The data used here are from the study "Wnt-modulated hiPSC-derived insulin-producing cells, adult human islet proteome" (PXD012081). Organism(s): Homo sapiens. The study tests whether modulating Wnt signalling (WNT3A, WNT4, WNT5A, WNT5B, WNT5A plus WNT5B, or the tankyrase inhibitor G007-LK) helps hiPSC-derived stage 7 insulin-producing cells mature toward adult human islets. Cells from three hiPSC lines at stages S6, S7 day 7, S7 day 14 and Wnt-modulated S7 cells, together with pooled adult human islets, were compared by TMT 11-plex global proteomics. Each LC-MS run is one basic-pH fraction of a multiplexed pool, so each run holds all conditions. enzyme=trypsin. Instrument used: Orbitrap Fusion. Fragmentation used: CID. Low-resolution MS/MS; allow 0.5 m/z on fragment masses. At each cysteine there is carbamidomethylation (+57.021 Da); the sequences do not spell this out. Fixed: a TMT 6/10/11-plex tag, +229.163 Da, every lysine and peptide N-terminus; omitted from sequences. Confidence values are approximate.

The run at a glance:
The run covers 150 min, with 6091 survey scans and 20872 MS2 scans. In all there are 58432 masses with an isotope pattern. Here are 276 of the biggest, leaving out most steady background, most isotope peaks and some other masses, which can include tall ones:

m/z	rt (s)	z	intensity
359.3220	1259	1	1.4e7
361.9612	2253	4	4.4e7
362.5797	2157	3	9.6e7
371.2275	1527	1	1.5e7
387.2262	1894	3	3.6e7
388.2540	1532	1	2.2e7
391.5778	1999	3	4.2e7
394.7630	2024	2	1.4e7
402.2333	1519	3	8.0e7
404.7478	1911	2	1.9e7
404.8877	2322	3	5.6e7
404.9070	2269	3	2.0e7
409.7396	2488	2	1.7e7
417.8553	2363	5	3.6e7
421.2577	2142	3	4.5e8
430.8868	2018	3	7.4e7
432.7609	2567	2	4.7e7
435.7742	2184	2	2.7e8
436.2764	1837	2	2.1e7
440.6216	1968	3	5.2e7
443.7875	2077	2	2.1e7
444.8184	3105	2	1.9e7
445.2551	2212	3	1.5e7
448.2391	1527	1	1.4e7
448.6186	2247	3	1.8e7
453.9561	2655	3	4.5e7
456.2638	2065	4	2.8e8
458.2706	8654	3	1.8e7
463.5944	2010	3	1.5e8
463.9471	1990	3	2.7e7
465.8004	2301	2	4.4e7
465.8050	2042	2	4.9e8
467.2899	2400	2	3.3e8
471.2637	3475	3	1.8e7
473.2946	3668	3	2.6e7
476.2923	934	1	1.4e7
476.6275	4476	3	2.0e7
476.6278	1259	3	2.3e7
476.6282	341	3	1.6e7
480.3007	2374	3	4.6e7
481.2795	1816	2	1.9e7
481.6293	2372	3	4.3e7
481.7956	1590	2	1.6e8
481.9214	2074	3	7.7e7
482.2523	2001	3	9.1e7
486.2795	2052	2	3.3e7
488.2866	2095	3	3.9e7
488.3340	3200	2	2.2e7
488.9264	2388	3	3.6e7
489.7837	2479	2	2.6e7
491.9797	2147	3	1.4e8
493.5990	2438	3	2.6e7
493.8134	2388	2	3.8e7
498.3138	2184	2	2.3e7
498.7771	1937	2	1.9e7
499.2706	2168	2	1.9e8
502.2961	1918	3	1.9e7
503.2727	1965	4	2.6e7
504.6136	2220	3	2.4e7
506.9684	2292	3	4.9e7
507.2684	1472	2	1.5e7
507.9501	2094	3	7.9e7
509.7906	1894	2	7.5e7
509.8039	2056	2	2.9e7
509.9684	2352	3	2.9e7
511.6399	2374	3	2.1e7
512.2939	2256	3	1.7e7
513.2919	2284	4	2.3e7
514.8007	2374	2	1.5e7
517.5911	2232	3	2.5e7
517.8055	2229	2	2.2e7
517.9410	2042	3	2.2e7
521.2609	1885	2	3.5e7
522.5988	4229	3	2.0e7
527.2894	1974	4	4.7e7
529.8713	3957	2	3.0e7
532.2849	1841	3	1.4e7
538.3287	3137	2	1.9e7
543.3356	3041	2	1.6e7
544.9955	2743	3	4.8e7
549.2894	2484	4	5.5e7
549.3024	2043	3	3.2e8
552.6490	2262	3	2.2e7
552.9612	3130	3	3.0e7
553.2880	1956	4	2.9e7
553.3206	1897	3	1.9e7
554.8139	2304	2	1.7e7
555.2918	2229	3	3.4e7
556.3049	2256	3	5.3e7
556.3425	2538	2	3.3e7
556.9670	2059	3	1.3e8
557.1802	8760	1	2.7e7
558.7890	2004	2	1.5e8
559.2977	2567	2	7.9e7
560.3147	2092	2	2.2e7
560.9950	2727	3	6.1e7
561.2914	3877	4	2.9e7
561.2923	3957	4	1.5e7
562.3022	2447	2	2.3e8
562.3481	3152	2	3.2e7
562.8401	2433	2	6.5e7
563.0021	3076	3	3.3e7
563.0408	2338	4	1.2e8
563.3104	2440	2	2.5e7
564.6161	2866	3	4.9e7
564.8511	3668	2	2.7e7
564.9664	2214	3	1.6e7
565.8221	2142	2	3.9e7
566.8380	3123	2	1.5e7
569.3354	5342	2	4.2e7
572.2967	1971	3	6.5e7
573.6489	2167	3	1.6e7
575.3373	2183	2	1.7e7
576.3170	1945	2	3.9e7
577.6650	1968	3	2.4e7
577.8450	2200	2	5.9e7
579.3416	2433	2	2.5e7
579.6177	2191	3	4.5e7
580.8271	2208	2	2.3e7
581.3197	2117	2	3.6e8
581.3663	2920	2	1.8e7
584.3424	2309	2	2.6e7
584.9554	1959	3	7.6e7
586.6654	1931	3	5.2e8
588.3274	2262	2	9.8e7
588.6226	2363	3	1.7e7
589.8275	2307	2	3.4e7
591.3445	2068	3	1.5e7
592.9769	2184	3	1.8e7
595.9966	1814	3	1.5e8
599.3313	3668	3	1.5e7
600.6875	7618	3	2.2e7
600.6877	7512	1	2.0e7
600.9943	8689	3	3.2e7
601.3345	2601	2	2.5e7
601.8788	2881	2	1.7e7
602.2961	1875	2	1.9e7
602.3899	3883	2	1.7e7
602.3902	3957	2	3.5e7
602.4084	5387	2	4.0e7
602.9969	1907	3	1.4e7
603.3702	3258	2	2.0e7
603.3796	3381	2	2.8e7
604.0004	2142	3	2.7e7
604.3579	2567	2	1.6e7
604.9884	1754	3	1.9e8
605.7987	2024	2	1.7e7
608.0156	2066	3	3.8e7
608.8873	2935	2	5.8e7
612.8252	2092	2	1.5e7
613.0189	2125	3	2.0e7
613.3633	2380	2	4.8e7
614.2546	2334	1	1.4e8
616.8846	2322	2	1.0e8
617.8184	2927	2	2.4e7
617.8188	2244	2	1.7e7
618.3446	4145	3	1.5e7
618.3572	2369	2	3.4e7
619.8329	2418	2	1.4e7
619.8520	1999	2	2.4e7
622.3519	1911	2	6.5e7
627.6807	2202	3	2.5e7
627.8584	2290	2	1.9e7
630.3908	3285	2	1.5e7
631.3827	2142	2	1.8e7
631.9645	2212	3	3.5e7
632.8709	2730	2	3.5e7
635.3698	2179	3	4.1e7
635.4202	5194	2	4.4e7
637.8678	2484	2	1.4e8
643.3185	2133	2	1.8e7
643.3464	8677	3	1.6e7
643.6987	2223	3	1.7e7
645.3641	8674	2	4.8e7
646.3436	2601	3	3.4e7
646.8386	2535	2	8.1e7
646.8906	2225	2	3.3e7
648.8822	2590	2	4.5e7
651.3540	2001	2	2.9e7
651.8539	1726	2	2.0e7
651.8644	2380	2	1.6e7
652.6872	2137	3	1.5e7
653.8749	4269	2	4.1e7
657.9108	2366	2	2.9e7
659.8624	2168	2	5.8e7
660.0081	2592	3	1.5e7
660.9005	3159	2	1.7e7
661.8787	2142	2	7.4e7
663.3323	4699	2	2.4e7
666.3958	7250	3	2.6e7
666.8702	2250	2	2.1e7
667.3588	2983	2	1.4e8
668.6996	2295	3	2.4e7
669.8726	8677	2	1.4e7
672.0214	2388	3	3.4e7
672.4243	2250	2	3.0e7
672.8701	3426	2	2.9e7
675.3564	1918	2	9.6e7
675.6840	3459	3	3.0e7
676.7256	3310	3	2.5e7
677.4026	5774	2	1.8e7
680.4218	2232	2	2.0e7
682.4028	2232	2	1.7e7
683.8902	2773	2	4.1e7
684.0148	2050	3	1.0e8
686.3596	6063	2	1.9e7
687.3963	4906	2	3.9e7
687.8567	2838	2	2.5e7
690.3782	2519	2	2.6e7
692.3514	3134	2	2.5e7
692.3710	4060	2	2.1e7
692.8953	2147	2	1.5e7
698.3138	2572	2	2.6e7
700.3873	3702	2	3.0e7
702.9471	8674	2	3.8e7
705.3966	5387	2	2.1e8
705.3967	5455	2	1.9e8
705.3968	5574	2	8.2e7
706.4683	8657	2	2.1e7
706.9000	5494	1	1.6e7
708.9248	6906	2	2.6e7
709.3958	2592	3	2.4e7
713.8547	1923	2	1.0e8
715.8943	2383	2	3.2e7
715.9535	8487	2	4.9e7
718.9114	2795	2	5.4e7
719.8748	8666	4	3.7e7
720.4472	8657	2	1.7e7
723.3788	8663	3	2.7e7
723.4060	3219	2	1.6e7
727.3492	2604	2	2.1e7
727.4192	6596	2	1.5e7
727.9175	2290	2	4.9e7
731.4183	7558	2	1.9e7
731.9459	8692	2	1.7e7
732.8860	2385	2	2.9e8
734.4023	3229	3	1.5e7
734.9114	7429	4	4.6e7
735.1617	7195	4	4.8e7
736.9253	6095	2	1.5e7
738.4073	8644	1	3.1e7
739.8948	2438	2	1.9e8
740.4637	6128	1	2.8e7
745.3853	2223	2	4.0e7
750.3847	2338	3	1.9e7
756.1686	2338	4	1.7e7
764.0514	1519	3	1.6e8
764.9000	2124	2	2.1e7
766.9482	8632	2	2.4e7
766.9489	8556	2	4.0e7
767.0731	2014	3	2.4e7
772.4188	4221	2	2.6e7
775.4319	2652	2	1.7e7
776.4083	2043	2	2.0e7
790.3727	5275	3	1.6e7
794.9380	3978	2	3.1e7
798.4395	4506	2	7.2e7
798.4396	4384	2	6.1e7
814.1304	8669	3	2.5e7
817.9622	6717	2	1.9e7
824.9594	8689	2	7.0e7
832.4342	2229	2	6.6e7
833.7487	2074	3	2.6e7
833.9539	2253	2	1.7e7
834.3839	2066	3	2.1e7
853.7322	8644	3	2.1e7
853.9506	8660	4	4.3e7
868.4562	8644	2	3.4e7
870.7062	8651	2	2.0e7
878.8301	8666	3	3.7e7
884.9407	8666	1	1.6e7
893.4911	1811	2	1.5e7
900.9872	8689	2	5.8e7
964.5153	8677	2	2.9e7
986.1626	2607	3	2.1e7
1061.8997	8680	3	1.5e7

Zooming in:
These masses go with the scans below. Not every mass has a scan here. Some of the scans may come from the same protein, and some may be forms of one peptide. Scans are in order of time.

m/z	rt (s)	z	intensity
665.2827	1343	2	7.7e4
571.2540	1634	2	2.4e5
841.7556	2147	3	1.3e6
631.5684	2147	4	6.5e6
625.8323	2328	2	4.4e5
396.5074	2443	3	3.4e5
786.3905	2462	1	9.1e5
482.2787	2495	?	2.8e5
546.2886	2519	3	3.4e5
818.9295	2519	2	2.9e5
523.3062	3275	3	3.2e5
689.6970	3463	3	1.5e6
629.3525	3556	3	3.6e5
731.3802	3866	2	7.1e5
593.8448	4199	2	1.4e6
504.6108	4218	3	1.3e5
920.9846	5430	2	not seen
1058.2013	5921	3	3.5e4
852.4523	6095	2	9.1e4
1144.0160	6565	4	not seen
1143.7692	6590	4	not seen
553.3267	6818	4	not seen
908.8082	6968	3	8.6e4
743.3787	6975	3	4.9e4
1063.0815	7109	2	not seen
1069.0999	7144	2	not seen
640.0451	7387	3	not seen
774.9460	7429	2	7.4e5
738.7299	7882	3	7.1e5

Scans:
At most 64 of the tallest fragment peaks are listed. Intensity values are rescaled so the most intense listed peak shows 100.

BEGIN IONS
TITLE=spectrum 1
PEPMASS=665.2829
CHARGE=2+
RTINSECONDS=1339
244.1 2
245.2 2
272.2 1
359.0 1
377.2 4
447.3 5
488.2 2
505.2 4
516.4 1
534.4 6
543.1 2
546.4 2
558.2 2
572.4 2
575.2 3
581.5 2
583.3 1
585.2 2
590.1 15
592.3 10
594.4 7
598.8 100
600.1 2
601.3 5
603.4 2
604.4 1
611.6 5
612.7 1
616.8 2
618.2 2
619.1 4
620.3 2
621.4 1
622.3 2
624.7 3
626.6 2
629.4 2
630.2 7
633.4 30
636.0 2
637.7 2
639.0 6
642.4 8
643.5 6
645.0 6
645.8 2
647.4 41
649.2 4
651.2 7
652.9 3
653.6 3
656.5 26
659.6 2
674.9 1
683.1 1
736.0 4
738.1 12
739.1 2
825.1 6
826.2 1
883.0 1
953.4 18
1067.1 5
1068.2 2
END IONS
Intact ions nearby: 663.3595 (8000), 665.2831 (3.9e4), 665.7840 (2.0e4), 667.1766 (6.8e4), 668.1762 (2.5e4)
Sequence: GCFGSSQNED
Posterior probability: 0.99
From: Laminin subunit alpha-1 (LAMA1, P25391)
Peak identities: 377.2 -> y_3; 447.3 -> b_2; 488.2 -> y_4-NH3; 505.2 -> y_4; 575.2 -> y_5-NH3; 592.3 -> y_5; 594.4 -> b_3; 633.4 -> b_4-H2O; 651.2 -> b_4; 656.5 -> p-H2O^2; 738.1 -> b_5; 739.1 -> b_5 iso1; 825.1 -> b_6; 826.2 -> b_6 iso1; 953.4 -> b_7

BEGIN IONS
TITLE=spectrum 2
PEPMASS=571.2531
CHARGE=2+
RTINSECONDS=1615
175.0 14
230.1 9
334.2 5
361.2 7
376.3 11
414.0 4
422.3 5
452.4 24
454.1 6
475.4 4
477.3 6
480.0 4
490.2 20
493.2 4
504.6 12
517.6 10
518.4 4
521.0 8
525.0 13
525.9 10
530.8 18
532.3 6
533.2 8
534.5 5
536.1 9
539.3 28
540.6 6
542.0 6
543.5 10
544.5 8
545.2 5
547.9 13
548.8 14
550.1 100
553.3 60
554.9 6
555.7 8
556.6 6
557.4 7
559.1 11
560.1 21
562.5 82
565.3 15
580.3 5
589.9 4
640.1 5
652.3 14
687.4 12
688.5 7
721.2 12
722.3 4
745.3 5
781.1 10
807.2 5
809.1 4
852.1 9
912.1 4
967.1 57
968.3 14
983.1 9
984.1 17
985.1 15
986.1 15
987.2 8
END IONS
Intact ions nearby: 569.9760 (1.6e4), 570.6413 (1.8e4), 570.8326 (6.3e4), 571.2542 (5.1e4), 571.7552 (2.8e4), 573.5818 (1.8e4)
Sequence: MEACMDR
Posterior probability: 0.60
From: Guanine nucleotide-binding protein G(I)/G(S)/G(O) subunit gamma-4 (GNG4, P50150), if the peptide is right
Peak identities: 175.0 -> y_1; 361.2 -> b_1; 490.2 -> b_2; 533.2 -> a_3; 562.5 -> p-H2O^2; 652.3 -> y_5; 721.2 -> b_4; 722.3 -> b_4 iso1; 781.1 -> y_6; 852.1 -> b_5; 967.1 -> b_6; 968.3 -> b_6 iso1

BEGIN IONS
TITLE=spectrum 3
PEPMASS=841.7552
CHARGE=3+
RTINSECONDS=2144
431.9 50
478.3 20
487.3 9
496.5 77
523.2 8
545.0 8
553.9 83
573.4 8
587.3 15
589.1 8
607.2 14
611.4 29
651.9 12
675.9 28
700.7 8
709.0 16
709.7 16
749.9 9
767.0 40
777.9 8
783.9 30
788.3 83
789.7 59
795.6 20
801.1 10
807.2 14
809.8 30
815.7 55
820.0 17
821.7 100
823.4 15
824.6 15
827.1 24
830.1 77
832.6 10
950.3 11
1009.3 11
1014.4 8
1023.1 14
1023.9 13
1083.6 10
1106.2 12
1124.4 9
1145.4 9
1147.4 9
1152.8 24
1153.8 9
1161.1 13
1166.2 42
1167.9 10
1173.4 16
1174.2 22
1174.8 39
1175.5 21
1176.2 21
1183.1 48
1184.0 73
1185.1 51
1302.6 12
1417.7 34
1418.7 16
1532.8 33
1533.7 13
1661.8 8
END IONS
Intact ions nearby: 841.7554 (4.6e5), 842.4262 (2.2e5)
Sequence: QKNTNEEDDEVREAMTR
Posterior probability: 0.99
From: Double-strand break repair protein MRE11 (MRE11, P49959)
Peak identities: 431.9 -> y_7^2; 478.3 -> y_4; 487.3 -> y_8-H2O^2; 496.5 -> y_8^2; 523.2 -> b_5^2; 553.9 -> y_9^2; 587.3 -> b_6^2; 607.2 -> y_5; 611.4 -> y_10^2; 651.9 -> b_7^2; 675.9 -> y_11^2; 709.7 -> b_8^2; 767.0 -> b_9^2; 783.9 -> b_16^3; 1014.4 -> b_13-H2O^2; 1083.6 -> y_16^2; 1124.4 -> b_15^2; 1166.2 -> b_16-H2O^2; 1174.8 -> b_16^2; 1302.6 -> b_7; 1417.7 -> b_8; 1418.7 -> b_8 iso1; 1532.8 -> b_9; 1533.7 -> b_9 iso1; 1661.8 -> b_10

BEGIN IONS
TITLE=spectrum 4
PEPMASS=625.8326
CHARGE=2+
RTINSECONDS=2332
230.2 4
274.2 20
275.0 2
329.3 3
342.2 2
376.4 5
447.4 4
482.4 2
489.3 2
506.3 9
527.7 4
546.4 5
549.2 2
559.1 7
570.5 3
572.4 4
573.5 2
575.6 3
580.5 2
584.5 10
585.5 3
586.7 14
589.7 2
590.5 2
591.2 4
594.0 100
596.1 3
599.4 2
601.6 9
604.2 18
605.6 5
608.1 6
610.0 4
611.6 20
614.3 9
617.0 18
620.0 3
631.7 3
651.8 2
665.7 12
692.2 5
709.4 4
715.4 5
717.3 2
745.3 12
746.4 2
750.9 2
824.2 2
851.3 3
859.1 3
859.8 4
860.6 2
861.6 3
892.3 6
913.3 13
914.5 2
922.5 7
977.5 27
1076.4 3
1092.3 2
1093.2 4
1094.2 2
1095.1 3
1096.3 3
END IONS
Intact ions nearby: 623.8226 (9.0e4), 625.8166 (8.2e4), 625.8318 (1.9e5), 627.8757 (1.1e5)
Sequence: VTEGEFPSR
Posterior probability: 0.90
From: F-box DNA helicase 1 (FBH1, Q8NFZ0)
Peak identities: 329.3 -> b_1; 506.3 -> y_4; 559.1 -> b_3; 617.0 -> p-H2O^2; 692.2 -> y_6; 745.3 -> b_5; 746.4 -> b_5 iso1; 892.3 -> b_6; 1076.4 -> b_8

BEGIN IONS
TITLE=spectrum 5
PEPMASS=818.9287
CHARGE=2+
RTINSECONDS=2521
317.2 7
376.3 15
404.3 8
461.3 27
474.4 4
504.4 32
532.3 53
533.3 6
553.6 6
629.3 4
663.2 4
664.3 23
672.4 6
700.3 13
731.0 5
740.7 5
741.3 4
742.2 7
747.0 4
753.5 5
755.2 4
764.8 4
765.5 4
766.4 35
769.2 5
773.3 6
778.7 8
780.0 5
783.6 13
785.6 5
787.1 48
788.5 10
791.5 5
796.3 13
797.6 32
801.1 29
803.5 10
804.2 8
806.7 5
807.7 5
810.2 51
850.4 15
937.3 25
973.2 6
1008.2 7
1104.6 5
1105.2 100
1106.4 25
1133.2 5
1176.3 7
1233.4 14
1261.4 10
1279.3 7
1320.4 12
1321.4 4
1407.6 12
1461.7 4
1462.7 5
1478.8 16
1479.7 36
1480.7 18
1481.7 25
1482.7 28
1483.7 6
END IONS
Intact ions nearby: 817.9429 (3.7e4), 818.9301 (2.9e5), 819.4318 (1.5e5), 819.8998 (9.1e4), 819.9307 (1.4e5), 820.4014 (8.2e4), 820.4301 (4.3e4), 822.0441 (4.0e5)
Sequence: SSGAPASWCQK
Posterior probability: 0.99
From: Probable ATP-dependent RNA helicase DHX40 (DHX40, Q8IX18)
Peak identities: 317.2 -> b_1; 376.3 -> y_1 or a_2; 404.3 -> b_2; 461.3 -> b_3; 504.4 -> y_2; 532.3 -> b_4; 533.3 -> b_4 iso1; 629.3 -> b_5; 664.3 -> y_3; 672.4 -> a_6; 700.3 -> b_6; 769.2 -> b_7-H2O; 787.1 -> b_7; 810.2 -> p-H2O^2; 850.4 -> y_4; 937.3 -> y_5; 1105.2 -> y_7; 1106.4 -> y_7 iso1; 1233.4 -> y_9; 1261.4 -> b_10; 1320.4 -> y_10; 1321.4 -> y_10 iso1

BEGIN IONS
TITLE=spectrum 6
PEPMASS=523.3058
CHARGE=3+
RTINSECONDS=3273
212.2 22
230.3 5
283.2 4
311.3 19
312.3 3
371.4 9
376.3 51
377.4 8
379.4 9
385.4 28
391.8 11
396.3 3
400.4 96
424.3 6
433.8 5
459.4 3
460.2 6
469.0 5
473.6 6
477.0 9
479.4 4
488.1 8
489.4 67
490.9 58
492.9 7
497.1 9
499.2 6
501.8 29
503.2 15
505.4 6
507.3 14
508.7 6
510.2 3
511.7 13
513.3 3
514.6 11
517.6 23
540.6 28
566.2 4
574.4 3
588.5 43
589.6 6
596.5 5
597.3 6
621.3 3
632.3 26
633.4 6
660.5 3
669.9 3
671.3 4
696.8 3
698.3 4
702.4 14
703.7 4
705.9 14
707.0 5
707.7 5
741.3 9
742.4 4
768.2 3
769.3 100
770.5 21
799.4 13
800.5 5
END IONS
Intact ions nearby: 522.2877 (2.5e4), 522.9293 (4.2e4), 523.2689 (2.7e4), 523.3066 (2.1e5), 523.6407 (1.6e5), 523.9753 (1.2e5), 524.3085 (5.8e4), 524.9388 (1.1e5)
Sequence: CLEHPNVLK
Posterior probability: 0.99
From: LIM domain kinase 1 (LIMK1, P53667)
Peak identities: 376.3 -> y_1; 377.4 -> y_1 iso1; 385.4 -> b_4^2; 400.4 -> y_5^2; 433.8 -> b_5^2; 489.4 -> y_2; 490.9 -> b_6^2; 503.2 -> b_2; 517.6 -> p-H2O^3; 540.6 -> b_7^2; 588.5 -> y_3; 589.6 -> y_3 iso1; 632.3 -> b_3; 633.4 -> b_3 iso1; 702.4 -> y_4; 769.3 -> b_4; 770.5 -> b_4 iso1; 799.4 -> y_5; 800.5 -> y_5 iso1

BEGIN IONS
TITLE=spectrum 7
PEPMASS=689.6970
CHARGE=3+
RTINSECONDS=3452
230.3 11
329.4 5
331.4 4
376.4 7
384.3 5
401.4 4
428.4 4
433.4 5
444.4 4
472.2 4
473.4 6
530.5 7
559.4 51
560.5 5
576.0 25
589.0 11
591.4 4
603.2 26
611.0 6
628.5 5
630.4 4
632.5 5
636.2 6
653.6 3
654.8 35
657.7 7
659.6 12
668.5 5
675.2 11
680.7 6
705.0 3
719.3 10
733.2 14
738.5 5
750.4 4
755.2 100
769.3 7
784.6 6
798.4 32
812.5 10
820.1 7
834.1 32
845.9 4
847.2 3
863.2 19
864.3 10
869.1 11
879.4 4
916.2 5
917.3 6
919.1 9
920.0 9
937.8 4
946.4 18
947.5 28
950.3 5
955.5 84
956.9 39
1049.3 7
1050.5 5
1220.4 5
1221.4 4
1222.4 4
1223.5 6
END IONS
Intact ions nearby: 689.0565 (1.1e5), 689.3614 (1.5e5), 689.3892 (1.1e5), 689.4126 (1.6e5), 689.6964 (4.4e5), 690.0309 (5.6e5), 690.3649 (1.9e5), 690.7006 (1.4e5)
Sequence: TIDAGCKPYMAPER
Posterior probability: 0.99
From: Dual specificity mitogen-activated protein kinase kinase 6 (MAP2K6, P52564)
Peak identities: 472.2 -> y_4; 559.4 -> b_3; 560.5 -> b_3 iso1; 603.2 -> y_5; 611.0 -> y_8^2; 630.4 -> b_4; 719.3 -> y_10^2; 733.2 -> b_9^2; 755.2 -> y_11^2; 798.4 -> b_10^2; 812.5 -> y_12^2; 834.1 -> b_11^2; 847.2 -> b_6; 863.2 -> y_7; 864.3 -> y_7 iso1; 869.1 -> y_13^2

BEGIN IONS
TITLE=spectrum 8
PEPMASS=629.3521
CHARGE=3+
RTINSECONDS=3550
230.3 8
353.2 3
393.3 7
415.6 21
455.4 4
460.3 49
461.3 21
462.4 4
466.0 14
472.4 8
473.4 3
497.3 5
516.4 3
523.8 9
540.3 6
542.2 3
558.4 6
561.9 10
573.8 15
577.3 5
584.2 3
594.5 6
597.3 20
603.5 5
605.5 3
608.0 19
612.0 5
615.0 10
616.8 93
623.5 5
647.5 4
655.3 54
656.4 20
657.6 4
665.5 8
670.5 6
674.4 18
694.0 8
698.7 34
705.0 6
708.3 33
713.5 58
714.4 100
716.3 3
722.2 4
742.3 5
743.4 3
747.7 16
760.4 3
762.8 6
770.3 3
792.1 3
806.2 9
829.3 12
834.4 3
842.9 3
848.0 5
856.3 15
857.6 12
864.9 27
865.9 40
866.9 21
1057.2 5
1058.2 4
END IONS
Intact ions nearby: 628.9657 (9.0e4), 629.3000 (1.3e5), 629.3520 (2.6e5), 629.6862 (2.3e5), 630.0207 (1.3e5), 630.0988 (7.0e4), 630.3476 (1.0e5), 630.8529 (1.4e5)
Sequence: YFN(deam)SVSEKPVTR
Posterior probability: 0.98
From: Laminin subunit alpha-1 (LAMA1, P25391)
Peak identities: 393.3 -> b_1; 415.6 -> y_5^2; 472.4 -> y_4; 473.4 -> y_4 iso1; 540.3 -> b_2; 616.8 -> y_9^2; 655.3 -> b_3; 656.4 -> b_3 iso1; 674.4 -> y_10^2; 708.3 -> b_8^2; 714.4 -> a_4; 742.3 -> b_4; 743.4 -> b_4 iso1; 747.7 -> y_11^2 or b_9-H2O^2; 806.2 -> b_10^2; 856.3 -> b_11^2

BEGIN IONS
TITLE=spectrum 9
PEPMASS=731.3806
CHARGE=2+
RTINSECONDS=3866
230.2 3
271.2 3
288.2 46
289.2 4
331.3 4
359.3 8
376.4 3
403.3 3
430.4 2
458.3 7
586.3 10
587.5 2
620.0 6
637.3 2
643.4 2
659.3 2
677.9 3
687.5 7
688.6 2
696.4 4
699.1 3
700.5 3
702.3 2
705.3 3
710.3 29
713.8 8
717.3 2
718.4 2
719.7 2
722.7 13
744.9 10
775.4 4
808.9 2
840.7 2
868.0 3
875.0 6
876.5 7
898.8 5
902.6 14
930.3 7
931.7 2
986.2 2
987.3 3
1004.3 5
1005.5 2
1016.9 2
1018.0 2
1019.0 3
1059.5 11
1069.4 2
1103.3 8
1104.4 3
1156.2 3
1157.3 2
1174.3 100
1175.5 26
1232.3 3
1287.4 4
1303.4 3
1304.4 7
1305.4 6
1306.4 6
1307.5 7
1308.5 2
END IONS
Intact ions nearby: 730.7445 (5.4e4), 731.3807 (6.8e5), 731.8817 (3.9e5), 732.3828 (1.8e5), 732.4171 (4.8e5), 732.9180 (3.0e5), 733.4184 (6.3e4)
Sequence: EVQTGWEDLR
Posterior probability: 0.99
From: Spectrin beta chain, non-erythrocytic 2 (SPTBN2, O15020)
Peak identities: 271.2 -> y_2-NH3; 288.2 -> y_2; 331.3 -> a_1; 359.3 -> b_1; 403.3 -> y_3; 430.4 -> a_2; 458.3 -> b_2; 586.3 -> b_3; 587.5 -> b_3 iso1; 687.5 -> b_4; 688.6 -> b_4 iso1; 722.7 -> p-H2O^2; 775.4 -> y_6; 876.5 -> y_7; 902.6 -> a_6; 930.3 -> b_6; 1059.5 -> b_7; 1103.3 -> y_9; 1104.4 -> y_9 iso1; 1174.3 -> b_8; 1175.5 -> b_8 iso1

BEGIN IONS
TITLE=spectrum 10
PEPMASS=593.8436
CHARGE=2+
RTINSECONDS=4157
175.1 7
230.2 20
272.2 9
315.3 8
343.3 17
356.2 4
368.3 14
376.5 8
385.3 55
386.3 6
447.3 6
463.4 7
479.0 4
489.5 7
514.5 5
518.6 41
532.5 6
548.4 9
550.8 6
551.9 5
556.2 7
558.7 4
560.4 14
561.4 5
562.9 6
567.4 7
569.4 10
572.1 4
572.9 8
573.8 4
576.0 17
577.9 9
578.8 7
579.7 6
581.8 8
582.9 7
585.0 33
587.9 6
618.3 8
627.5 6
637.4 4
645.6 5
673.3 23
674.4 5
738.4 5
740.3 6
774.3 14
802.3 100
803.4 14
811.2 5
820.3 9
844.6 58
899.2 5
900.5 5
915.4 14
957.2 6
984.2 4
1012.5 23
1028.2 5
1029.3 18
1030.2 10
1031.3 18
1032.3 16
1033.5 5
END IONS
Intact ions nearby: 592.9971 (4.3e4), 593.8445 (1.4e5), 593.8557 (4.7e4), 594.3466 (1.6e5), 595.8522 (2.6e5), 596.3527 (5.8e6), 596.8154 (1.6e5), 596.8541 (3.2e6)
Sequence: GCLLEPIR
Posterior probability: 0.99
From: Laminin subunit alpha-1 (LAMA1, P25391)
Peak identities: 175.1 -> y_1; 368.3 -> y_3-NH3; 385.3 -> y_3; 386.3 -> y_3 iso1; 447.3 -> b_2; 560.4 -> b_3; 561.4 -> b_3 iso1; 585.0 -> p-H2O^2; 627.5 -> y_5; 673.3 -> b_4; 674.4 -> b_4 iso1; 774.3 -> a_5; 802.3 -> b_5; 803.4 -> b_5 iso1; 899.2 -> b_6; 900.5 -> y_7; 1012.5 -> b_7

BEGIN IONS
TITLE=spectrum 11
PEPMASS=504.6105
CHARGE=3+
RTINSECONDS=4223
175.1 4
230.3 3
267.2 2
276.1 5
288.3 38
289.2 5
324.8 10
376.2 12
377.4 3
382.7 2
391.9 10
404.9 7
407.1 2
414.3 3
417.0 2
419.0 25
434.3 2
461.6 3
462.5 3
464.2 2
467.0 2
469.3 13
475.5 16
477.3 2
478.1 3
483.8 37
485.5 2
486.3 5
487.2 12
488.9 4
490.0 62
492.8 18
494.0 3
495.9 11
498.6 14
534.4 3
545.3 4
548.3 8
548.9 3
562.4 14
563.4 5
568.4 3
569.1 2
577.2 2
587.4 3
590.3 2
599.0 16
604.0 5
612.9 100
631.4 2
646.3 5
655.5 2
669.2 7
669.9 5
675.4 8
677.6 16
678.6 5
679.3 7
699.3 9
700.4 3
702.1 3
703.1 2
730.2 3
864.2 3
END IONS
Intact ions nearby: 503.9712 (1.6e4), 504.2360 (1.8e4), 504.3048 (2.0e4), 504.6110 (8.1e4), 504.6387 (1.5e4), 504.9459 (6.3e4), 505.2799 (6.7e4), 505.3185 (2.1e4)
Sequence: FRDAFTQELR
Posterior probability: 0.99
From: Protein NCBP2AS2 (NCBP2AS2, Q69YL0)
Peak identities: 175.1 -> y_1; 288.3 -> y_2; 324.8 -> b_3^2; 475.5 -> b_6-H2O^2; 483.8 -> b_6^2; 490.0 -> y_8^2; 498.6 -> p-H2O^3; 545.3 -> y_4; 548.3 -> b_7^2; 568.4 -> y_9^2; 612.9 -> b_8^2; 631.4 -> b_3-NH3; 646.3 -> y_5

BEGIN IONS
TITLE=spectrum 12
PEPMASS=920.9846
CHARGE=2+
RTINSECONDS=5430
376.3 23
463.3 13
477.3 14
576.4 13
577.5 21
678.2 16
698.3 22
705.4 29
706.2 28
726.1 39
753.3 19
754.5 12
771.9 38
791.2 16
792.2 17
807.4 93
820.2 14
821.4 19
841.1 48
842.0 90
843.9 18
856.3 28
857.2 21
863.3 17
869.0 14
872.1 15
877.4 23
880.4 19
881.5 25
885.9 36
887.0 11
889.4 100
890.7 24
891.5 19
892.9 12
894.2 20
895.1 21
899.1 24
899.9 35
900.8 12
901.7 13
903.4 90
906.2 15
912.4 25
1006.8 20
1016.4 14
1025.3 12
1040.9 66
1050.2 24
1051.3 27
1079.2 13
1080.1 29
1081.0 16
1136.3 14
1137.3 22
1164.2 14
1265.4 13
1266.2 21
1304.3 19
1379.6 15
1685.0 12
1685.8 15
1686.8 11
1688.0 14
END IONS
Sequence: DMTTITEDEISK
Posterior probability: 0.90
From: Splicing factor Cactin (CACTIN, Q8WUQ7)
Peak identities: 376.3 -> y_1; 463.3 -> y_2; 576.4 -> y_3; 577.5 -> b_3; 678.2 -> b_4; 705.4 -> y_4; 791.2 -> b_5; 820.2 -> y_5; 1136.3 -> b_8; 1265.4 -> b_9

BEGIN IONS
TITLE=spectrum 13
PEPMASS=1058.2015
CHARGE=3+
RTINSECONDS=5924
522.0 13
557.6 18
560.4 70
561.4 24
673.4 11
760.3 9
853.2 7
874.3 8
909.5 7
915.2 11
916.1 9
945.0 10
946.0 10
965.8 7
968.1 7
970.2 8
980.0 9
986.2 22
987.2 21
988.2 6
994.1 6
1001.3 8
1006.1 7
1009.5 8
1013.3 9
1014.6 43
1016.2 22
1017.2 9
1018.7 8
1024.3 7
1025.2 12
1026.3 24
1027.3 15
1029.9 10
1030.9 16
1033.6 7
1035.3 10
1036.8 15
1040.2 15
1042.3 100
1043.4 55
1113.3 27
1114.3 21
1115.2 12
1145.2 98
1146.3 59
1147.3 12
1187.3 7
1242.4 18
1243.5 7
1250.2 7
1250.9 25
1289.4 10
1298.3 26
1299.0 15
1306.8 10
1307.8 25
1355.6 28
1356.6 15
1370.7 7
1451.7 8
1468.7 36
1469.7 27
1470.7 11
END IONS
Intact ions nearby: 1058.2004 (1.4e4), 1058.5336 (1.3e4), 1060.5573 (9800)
Sequence: QGAESDQAEPIICSSGAEAPANSLPSK
Posterior probability: 0.99
From: Mitochondrial antiviral-signaling protein (MAVS, Q7Z434)
Peak identities: 560.4 -> y_3; 561.4 -> y_3 iso1; 673.4 -> y_4; 760.3 -> y_5; 853.2 -> y_15^2; 874.3 -> y_6; 909.5 -> y_16^2; 1014.6 -> y_18^2; 1016.2 -> b_8; 1017.2 -> b_8 iso1; 1024.3 -> y_8-H2O; 1042.3 -> y_8; 1043.4 -> y_8 iso1; 1113.3 -> y_9; 1145.2 -> b_9; 1146.3 -> b_9 iso1; 1242.4 -> b_10 or y_10; 1250.2 -> b_23^2; 1306.8 -> b_24^2; 1355.6 -> b_25^2 or b_11; 1468.7 -> b_12; 1469.7 -> b_12 iso1

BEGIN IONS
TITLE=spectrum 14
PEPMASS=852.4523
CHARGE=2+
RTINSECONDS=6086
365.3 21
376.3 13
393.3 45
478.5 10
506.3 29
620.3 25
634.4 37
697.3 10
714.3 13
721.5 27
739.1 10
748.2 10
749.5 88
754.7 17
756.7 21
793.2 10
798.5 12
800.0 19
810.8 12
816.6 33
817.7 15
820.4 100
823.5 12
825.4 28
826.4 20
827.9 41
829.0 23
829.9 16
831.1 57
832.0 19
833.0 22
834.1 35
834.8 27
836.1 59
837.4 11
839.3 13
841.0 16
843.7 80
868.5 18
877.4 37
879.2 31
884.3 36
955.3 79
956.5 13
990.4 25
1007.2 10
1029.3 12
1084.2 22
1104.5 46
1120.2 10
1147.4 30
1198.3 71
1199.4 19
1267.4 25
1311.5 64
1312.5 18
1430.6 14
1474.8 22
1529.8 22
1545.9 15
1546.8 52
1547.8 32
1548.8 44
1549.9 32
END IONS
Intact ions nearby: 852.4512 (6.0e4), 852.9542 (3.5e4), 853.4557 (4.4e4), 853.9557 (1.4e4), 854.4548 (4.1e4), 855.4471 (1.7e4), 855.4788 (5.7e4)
Sequence: YINEAGLNYYVR
Posterior probability: 0.99
From: Lactase/phlorizin hydrolase (LCT, P09848)
Peak identities: 365.3 -> a_1; 393.3 -> b_1; 478.5 -> y_8^2 or a_2; 506.3 -> b_2; 620.3 -> b_3; 697.3 -> y_5-NH3; 714.3 -> y_5; 721.5 -> a_4; 749.5 -> b_4; 820.4 -> b_5; 843.7 -> p-H2O^2; 877.4 -> b_6; 884.3 -> y_7; 955.3 -> y_8; 956.5 -> y_8 iso1; 990.4 -> b_7; 1104.5 -> b_8; 1198.3 -> y_10; 1199.4 -> y_10 iso1; 1311.5 -> y_11; 1312.5 -> y_11 iso1; 1430.6 -> b_10; 1529.8 -> b_11

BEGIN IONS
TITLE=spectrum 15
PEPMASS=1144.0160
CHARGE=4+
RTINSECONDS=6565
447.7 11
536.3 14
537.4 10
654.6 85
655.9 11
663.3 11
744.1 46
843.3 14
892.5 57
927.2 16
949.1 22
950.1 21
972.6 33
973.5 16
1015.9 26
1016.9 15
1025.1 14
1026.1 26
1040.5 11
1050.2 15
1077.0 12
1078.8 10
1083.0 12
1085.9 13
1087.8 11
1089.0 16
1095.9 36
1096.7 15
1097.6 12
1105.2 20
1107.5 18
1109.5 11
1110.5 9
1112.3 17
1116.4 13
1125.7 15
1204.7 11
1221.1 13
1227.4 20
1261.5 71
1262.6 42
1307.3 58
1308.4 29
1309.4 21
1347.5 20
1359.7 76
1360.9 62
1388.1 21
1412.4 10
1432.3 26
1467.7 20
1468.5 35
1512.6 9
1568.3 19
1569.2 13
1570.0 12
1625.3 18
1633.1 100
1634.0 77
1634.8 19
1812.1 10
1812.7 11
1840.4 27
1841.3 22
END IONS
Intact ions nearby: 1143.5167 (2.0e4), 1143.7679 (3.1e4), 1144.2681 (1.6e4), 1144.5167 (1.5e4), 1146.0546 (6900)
Sequence: CQLGYKDYPTCVSCGCN(deam)PVGSASDEPCTGPCVCK picked at isotope +1
Posterior probability: 0.65
Also possible: CQLGYKDYPTCVSCGCNPVGSASDEPCTGPCVCK picked at isotope +2 (0.20)
Either deamidation, or the instrument picked a heavier isotope.
From: Laminin subunit alpha-1 (LAMA1, P25391)
Peak identities for the leading candidate: 536.3 -> y_2; 654.6 -> y_9^2; 744.1 -> b_8^2; 892.5 -> y_5; 927.2 -> y_15^2; 949.1 -> y_6; 972.6 -> b_12^2; 1015.9 -> b_13^2; 1025.1 -> y_17^2; 1050.2 -> y_7; 1083.0 -> y_18^2; 1095.9 -> b_14^2; 1204.7 -> b_16^2; 1307.3 -> y_9; 1308.4 -> y_9 iso1; 1359.7 -> b_19^2; 1432.3 -> b_21^2; 1467.7 -> b_22^2; 1468.5 -> b_8-H2O; 1568.3 -> b_24^2; 1625.3 -> y_27^2; 1633.1 -> b_25^2; 1812.1 -> b_28^2; 1840.4 -> b_29^2

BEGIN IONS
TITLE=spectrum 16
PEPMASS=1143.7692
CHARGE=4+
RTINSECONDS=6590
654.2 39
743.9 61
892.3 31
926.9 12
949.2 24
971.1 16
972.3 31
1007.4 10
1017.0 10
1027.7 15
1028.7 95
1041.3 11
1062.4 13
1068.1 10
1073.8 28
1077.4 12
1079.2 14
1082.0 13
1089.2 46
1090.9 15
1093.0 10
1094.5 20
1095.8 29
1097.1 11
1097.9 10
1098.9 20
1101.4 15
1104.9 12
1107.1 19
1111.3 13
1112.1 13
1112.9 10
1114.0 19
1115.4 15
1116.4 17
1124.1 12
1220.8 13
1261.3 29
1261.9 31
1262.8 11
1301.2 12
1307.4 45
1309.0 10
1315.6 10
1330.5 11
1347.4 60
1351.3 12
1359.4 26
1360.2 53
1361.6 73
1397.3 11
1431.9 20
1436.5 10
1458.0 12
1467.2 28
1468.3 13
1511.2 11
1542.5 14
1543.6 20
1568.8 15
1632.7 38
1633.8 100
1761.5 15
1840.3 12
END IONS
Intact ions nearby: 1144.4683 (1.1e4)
Sequence: CQLGYKDYPTCVSCGCNPVGSASDEPCTGPCVCK picked at isotope +1
Posterior probability: 0.85
From: Laminin subunit alpha-1 (LAMA1, P25391)
Peak identities: 654.2 -> y_9^2; 743.9 -> b_8^2; 892.3 -> y_5; 949.2 -> y_6; 972.3 -> b_12^2; 1095.8 -> b_14^2; 1261.3 -> b_17^2; 1307.4 -> y_9; 1359.4 -> b_19^2; 1431.9 -> b_21^2; 1436.5 -> y_10; 1458.0 -> b_22-H2O^2; 1467.2 -> b_22^2; 1632.7 -> b_25^2; 1761.5 -> b_27^2; 1840.3 -> b_29^2

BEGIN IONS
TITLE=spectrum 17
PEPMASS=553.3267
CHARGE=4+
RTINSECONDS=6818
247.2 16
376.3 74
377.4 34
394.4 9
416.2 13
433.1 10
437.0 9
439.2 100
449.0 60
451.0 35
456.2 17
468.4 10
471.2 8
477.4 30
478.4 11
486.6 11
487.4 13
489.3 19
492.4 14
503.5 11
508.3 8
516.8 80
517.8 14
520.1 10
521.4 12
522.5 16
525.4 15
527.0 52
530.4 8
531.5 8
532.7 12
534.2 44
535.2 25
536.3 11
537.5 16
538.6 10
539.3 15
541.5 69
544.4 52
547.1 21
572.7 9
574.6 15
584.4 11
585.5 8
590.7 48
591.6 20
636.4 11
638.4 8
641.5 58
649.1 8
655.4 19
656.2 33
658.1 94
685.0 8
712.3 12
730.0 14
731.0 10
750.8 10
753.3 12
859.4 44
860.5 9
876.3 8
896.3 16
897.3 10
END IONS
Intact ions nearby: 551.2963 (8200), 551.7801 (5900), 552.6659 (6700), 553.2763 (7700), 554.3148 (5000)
Sequence: HLSGEFGKPYFIK
Posterior probability: 0.80
From: Uracil-DNA glycosylase (UNG, P13051), if the peptide is right
Peak identities: 376.3 -> y_1; 439.2 -> b_8^3; 449.0 -> y_5^2; 451.0 -> b_6^2; 489.3 -> y_2; 539.3 -> a_3; 636.4 -> y_3; 649.1 -> b_8-H2O^2; 656.2 -> y_7^2; 658.1 -> b_8^2; 753.3 -> b_5

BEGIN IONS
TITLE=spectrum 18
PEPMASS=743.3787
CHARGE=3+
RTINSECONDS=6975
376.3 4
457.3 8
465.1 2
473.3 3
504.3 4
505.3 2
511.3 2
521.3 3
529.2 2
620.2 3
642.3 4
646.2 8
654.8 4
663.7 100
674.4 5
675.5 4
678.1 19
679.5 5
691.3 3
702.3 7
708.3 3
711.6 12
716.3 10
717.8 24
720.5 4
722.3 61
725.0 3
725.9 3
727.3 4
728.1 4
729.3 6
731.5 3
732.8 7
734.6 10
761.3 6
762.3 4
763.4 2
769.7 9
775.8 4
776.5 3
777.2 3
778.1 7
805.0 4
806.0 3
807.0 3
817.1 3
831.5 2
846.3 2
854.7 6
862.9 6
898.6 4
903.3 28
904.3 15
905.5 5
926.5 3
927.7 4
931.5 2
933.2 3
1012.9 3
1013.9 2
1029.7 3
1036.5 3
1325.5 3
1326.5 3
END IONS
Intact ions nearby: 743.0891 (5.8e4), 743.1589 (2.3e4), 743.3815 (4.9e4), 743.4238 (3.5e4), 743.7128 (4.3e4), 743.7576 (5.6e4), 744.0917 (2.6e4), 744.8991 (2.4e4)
Sequence: VDFSPQPPYNYAVTASSR
Posterior probability: 0.90
From: U3 small nucleolar RNA-associated protein 15 homolog (UTP15, Q8TED0)
Peak identities: 620.2 -> y_6; 663.7 -> y_12^2; 678.1 -> b_4; 691.3 -> y_7; 727.3 -> y_13^2; 769.7 -> b_11^2; 775.8 -> y_14^2; 903.3 -> b_6; 904.3 -> b_6 iso1; 1325.5 -> y_12

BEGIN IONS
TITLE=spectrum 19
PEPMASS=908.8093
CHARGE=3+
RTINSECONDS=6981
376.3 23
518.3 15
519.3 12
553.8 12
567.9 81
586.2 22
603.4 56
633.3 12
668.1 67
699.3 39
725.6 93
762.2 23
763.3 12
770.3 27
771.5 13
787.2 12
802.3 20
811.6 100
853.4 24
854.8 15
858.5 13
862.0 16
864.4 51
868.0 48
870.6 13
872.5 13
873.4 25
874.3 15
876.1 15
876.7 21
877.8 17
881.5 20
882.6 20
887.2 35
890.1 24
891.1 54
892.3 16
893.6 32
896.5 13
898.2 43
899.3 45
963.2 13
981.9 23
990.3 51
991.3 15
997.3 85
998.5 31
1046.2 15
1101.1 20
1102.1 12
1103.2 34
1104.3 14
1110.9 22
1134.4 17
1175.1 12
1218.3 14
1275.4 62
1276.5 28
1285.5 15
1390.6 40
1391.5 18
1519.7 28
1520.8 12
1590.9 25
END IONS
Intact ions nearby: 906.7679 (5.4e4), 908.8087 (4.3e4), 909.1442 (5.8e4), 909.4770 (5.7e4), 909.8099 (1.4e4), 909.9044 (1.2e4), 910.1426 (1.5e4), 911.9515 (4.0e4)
Sequence: DLGALAQVHAEN(deam)GDIVEEEQK
Posterior probability: 0.98
From: Dihydropyrimidinase-related protein 4 (DPYSL4, O14531)
Peak identities: 376.3 -> y_1; 567.9 -> b_9^2; 586.2 -> b_4; 603.4 -> b_10^2; 633.3 -> y_3; 668.1 -> b_11^2; 699.3 -> b_5; 725.6 -> b_12^2; 762.2 -> y_4; 763.3 -> y_4 iso1; 770.3 -> b_6; 771.5 -> b_6 iso1; 802.3 -> b_14-H2O^2; 811.6 -> b_14^2; 864.4 -> y_13^2; 868.0 -> b_15^2; 873.4 -> y_5-H2O; 874.3 -> y_5-H2O iso1; 891.1 -> y_5; 892.3 -> y_5 iso1; 898.2 -> b_7; 981.9 -> b_17^2; 990.3 -> y_6; 991.3 -> y_6 iso1; 997.3 -> b_8; 1046.2 -> b_18^2; 1103.2 -> y_7; 1104.3 -> y_7 iso1; 1110.9 -> b_19^2; 1134.4 -> b_9; 1175.1 -> b_20^2; 1218.3 -> y_8; 1275.4 -> y_9; 1276.5 -> y_9 iso1; 1390.6 -> y_10; 1391.5 -> y_10 iso1; 1519.7 -> y_11; 1520.8 -> y_11 iso1

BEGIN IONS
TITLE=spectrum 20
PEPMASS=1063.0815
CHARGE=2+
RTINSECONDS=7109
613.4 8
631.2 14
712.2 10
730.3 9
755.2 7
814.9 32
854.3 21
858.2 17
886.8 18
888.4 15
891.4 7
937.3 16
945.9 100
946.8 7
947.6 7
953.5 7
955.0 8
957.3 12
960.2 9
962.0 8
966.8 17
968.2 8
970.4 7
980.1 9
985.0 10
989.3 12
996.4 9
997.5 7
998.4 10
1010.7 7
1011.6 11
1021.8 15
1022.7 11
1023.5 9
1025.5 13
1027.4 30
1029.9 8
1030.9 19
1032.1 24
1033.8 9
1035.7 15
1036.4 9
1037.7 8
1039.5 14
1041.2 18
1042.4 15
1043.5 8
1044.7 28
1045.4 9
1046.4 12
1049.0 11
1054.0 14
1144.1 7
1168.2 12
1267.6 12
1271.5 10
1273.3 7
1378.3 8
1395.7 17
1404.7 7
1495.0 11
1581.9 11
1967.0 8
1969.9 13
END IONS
Sequence: GGSISVQVNSIKFDSE
Posterior probability: 0.99
From: Nucleolar and coiled-body phosphoprotein 1 (NOLC1, Q14978)
Peak identities: 613.4 -> b_5-H2O; 631.2 -> b_5; 712.2 -> b_6-H2O; 730.3 -> b_6; 814.9 -> b_12^2; 854.3 -> y_5; 858.2 -> b_7; 888.4 -> b_13^2; 891.4 -> y_14^2; 945.9 -> b_14^2; 957.3 -> b_8; 1036.4 -> y_7-H2O; 1054.0 -> p-H2O^2; 1267.6 -> y_9; 1271.5 -> b_11; 1395.7 -> y_10; 1581.9 -> y_12

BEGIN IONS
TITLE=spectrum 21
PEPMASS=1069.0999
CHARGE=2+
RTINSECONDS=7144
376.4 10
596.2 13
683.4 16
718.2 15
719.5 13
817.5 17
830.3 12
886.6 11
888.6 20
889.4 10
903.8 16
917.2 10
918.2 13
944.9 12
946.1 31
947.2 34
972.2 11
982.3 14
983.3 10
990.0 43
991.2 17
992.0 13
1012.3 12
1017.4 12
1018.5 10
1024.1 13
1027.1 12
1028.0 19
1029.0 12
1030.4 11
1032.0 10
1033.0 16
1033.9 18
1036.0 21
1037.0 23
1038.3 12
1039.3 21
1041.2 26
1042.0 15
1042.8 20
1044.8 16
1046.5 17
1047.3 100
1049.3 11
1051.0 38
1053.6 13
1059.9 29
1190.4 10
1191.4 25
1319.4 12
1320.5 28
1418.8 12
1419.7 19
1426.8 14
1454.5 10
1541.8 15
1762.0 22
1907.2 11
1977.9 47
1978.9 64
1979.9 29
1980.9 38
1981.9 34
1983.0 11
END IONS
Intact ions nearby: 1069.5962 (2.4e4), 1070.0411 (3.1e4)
Sequence: MKVELCSFSGYK picked at isotope +1
Posterior probability: 0.90
From: Large ribosomal subunit protein eL24 (RPL24, P83731)
Peak identities: 376.4 -> y_1; 596.2 -> y_3; 683.4 -> y_4; 718.2 -> b_2; 817.5 -> b_3; 830.3 -> y_5; 888.6 -> y_11^2; 1190.4 -> y_8; 1319.4 -> y_9; 1418.8 -> y_10

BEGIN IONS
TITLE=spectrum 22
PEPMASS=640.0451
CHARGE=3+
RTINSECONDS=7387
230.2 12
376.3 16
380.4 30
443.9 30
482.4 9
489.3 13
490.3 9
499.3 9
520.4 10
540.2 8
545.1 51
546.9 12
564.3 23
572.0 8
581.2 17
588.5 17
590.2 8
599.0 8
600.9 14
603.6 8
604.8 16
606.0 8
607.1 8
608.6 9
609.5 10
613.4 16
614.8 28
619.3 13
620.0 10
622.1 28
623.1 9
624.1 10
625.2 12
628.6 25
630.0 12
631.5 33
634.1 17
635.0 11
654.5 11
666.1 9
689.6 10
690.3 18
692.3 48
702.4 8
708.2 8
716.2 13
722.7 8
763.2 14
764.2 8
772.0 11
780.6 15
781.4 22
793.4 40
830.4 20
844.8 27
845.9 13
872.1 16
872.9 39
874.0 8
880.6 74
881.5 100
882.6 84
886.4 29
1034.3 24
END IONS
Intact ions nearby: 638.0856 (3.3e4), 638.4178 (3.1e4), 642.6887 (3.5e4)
Sequence: QMVLELSENLKR
Posterior probability: 0.35
From: CMP-N-acetylneuraminate-beta-galactosamide-alpha-2,3-sialyltransferase 1 (ST3GAL1, Q11201), if the peptide is right
Peak identities: 380.4 -> y_4^2; 489.3 -> b_2; 545.1 -> y_7^2; 588.5 -> b_3; 609.5 -> y_8^2; 634.1 -> p-H2O^3; 666.1 -> y_9^2; 830.4 -> b_5; 872.9 -> b_11^2

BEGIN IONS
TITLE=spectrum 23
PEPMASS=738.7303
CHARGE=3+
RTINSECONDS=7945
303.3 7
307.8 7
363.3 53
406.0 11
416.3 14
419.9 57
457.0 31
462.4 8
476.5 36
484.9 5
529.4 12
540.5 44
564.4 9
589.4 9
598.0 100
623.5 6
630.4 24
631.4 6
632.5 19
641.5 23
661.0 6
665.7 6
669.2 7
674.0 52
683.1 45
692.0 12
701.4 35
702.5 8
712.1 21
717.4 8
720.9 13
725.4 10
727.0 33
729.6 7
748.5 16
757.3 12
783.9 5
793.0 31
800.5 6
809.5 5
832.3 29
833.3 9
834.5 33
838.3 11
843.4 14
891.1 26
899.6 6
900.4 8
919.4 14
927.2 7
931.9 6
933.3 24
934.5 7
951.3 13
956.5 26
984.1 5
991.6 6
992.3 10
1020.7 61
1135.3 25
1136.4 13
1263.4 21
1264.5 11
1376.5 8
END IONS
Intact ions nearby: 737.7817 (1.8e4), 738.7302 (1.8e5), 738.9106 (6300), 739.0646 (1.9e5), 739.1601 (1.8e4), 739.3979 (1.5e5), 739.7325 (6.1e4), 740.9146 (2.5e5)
Sequence: ETHQLLQDSTMATLLAGR
Posterior probability: 0.99
From: Laminin subunit alpha-1 (LAMA1, P25391)
Peak identities: 303.3 -> y_3; 363.3 -> b_4^2; 416.3 -> y_4; 419.9 -> b_5^2; 476.5 -> b_6^2; 529.4 -> y_5; 540.5 -> b_7^2; 598.0 -> b_8^2; 630.4 -> y_6; 631.4 -> y_6 iso1; 632.5 -> y_12^2 or b_9-H2O^2; 641.5 -> b_9^2; 692.0 -> b_10^2; 701.4 -> y_7; 702.5 -> y_7 iso1; 725.4 -> b_4; 748.5 -> b_11-H2O^2; 757.3 -> b_11^2; 783.9 -> b_12-H2O^2; 793.0 -> b_12^2; 800.5 -> y_15-H2O^2; 809.5 -> y_15^2; 832.3 -> y_8; 833.3 -> y_8 iso1; 834.5 -> b_13-H2O^2; 838.3 -> b_5; 843.4 -> b_13^2; 891.1 -> b_14-H2O^2; 919.4 -> y_17-H2O^2; 933.3 -> y_9 or b_6-H2O; 951.3 -> b_6; 956.5 -> b_15^2; 992.3 -> b_16^2; 1020.7 -> b_17^2; 1135.3 -> y_11; 1136.4 -> y_11 iso1; 1263.4 -> y_12; 1264.5 -> y_12 iso1; 1376.5 -> y_13

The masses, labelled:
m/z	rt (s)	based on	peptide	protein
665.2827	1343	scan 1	GCFGSSQNED	LAMA1
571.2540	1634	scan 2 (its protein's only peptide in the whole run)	MEACMDR (uncertain)	GNG4, if the peptide is right (rests on one peptide)
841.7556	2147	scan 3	QKNTNEEDDEVREAMTR	MRE11
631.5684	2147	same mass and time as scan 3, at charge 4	QKNTNEEDDEVREAMTR	MRE11
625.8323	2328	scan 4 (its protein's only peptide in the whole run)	VTEGEFPSR	FBH1 (rests on one peptide)
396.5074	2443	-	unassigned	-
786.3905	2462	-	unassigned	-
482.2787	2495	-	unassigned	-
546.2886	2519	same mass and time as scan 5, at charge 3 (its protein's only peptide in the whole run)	SSGAPASWCQK	DHX40 (rests on one peptide)
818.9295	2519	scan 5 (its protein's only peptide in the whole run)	SSGAPASWCQK	DHX40 (rests on one peptide)
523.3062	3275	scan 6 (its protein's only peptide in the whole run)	CLEHPNVLK	LIMK1 (rests on one peptide)
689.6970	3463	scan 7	TIDAGCKPYMAPER	MAP2K6
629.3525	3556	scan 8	YFN(deam)SVSEKPVTR	LAMA1
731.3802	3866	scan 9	EVQTGWEDLR	SPTBN2
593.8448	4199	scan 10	GCLLEPIR	LAMA1
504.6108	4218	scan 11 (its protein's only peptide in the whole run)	FRDAFTQELR	NCBP2AS2 (rests on one peptide)
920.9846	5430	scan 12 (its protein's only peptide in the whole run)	DMTTITEDEISK	CACTIN (rests on one peptide)
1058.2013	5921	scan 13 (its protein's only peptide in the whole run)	QGAESDQAEPIICSSGAEAPANSLPSK	MAVS (rests on one peptide)
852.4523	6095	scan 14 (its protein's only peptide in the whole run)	YINEAGLNYYVR	LCT (rests on one peptide)
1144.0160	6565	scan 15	CQLGYKDYPTCVSCGCN(deam)PVGSASDEPCTGPCVCK picked at isotope +1 (uncertain)	LAMA1
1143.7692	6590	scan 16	CQLGYKDYPTCVSCGCNPVGSASDEPCTGPCVCK picked at isotope +1	LAMA1
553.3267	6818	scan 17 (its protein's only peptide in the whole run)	HLSGEFGKPYFIK (uncertain)	UNG, if the peptide is right (rests on one peptide)
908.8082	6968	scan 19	DLGALAQVHAEN(deam)GDIVEEEQK	DPYSL4
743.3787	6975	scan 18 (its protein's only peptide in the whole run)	VDFSPQPPYNYAVTASSR	UTP15 (rests on one peptide)
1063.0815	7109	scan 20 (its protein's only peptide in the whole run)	GGSISVQVNSIKFDSE	NOLC1 (rests on one peptide)
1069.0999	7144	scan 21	MKVELCSFSGYK picked at isotope +1	RPL24
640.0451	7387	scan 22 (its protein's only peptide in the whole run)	QMVLELSENLKR (only a guess)	ST3GAL1, if the peptide is right (rests on one peptide)
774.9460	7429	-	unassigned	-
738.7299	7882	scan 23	ETHQLLQDSTMATLLAGR	LAMA1

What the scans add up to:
- Scans 1, 8, 10, 15, 16 and 23: 5 peptides of Laminin subunit alpha-1 (LAMA1, P25391). These scans cover residues 441-474, 1296-1307, 2052-2069, 2296-2305 and 2480-2487 of its 3075 residues.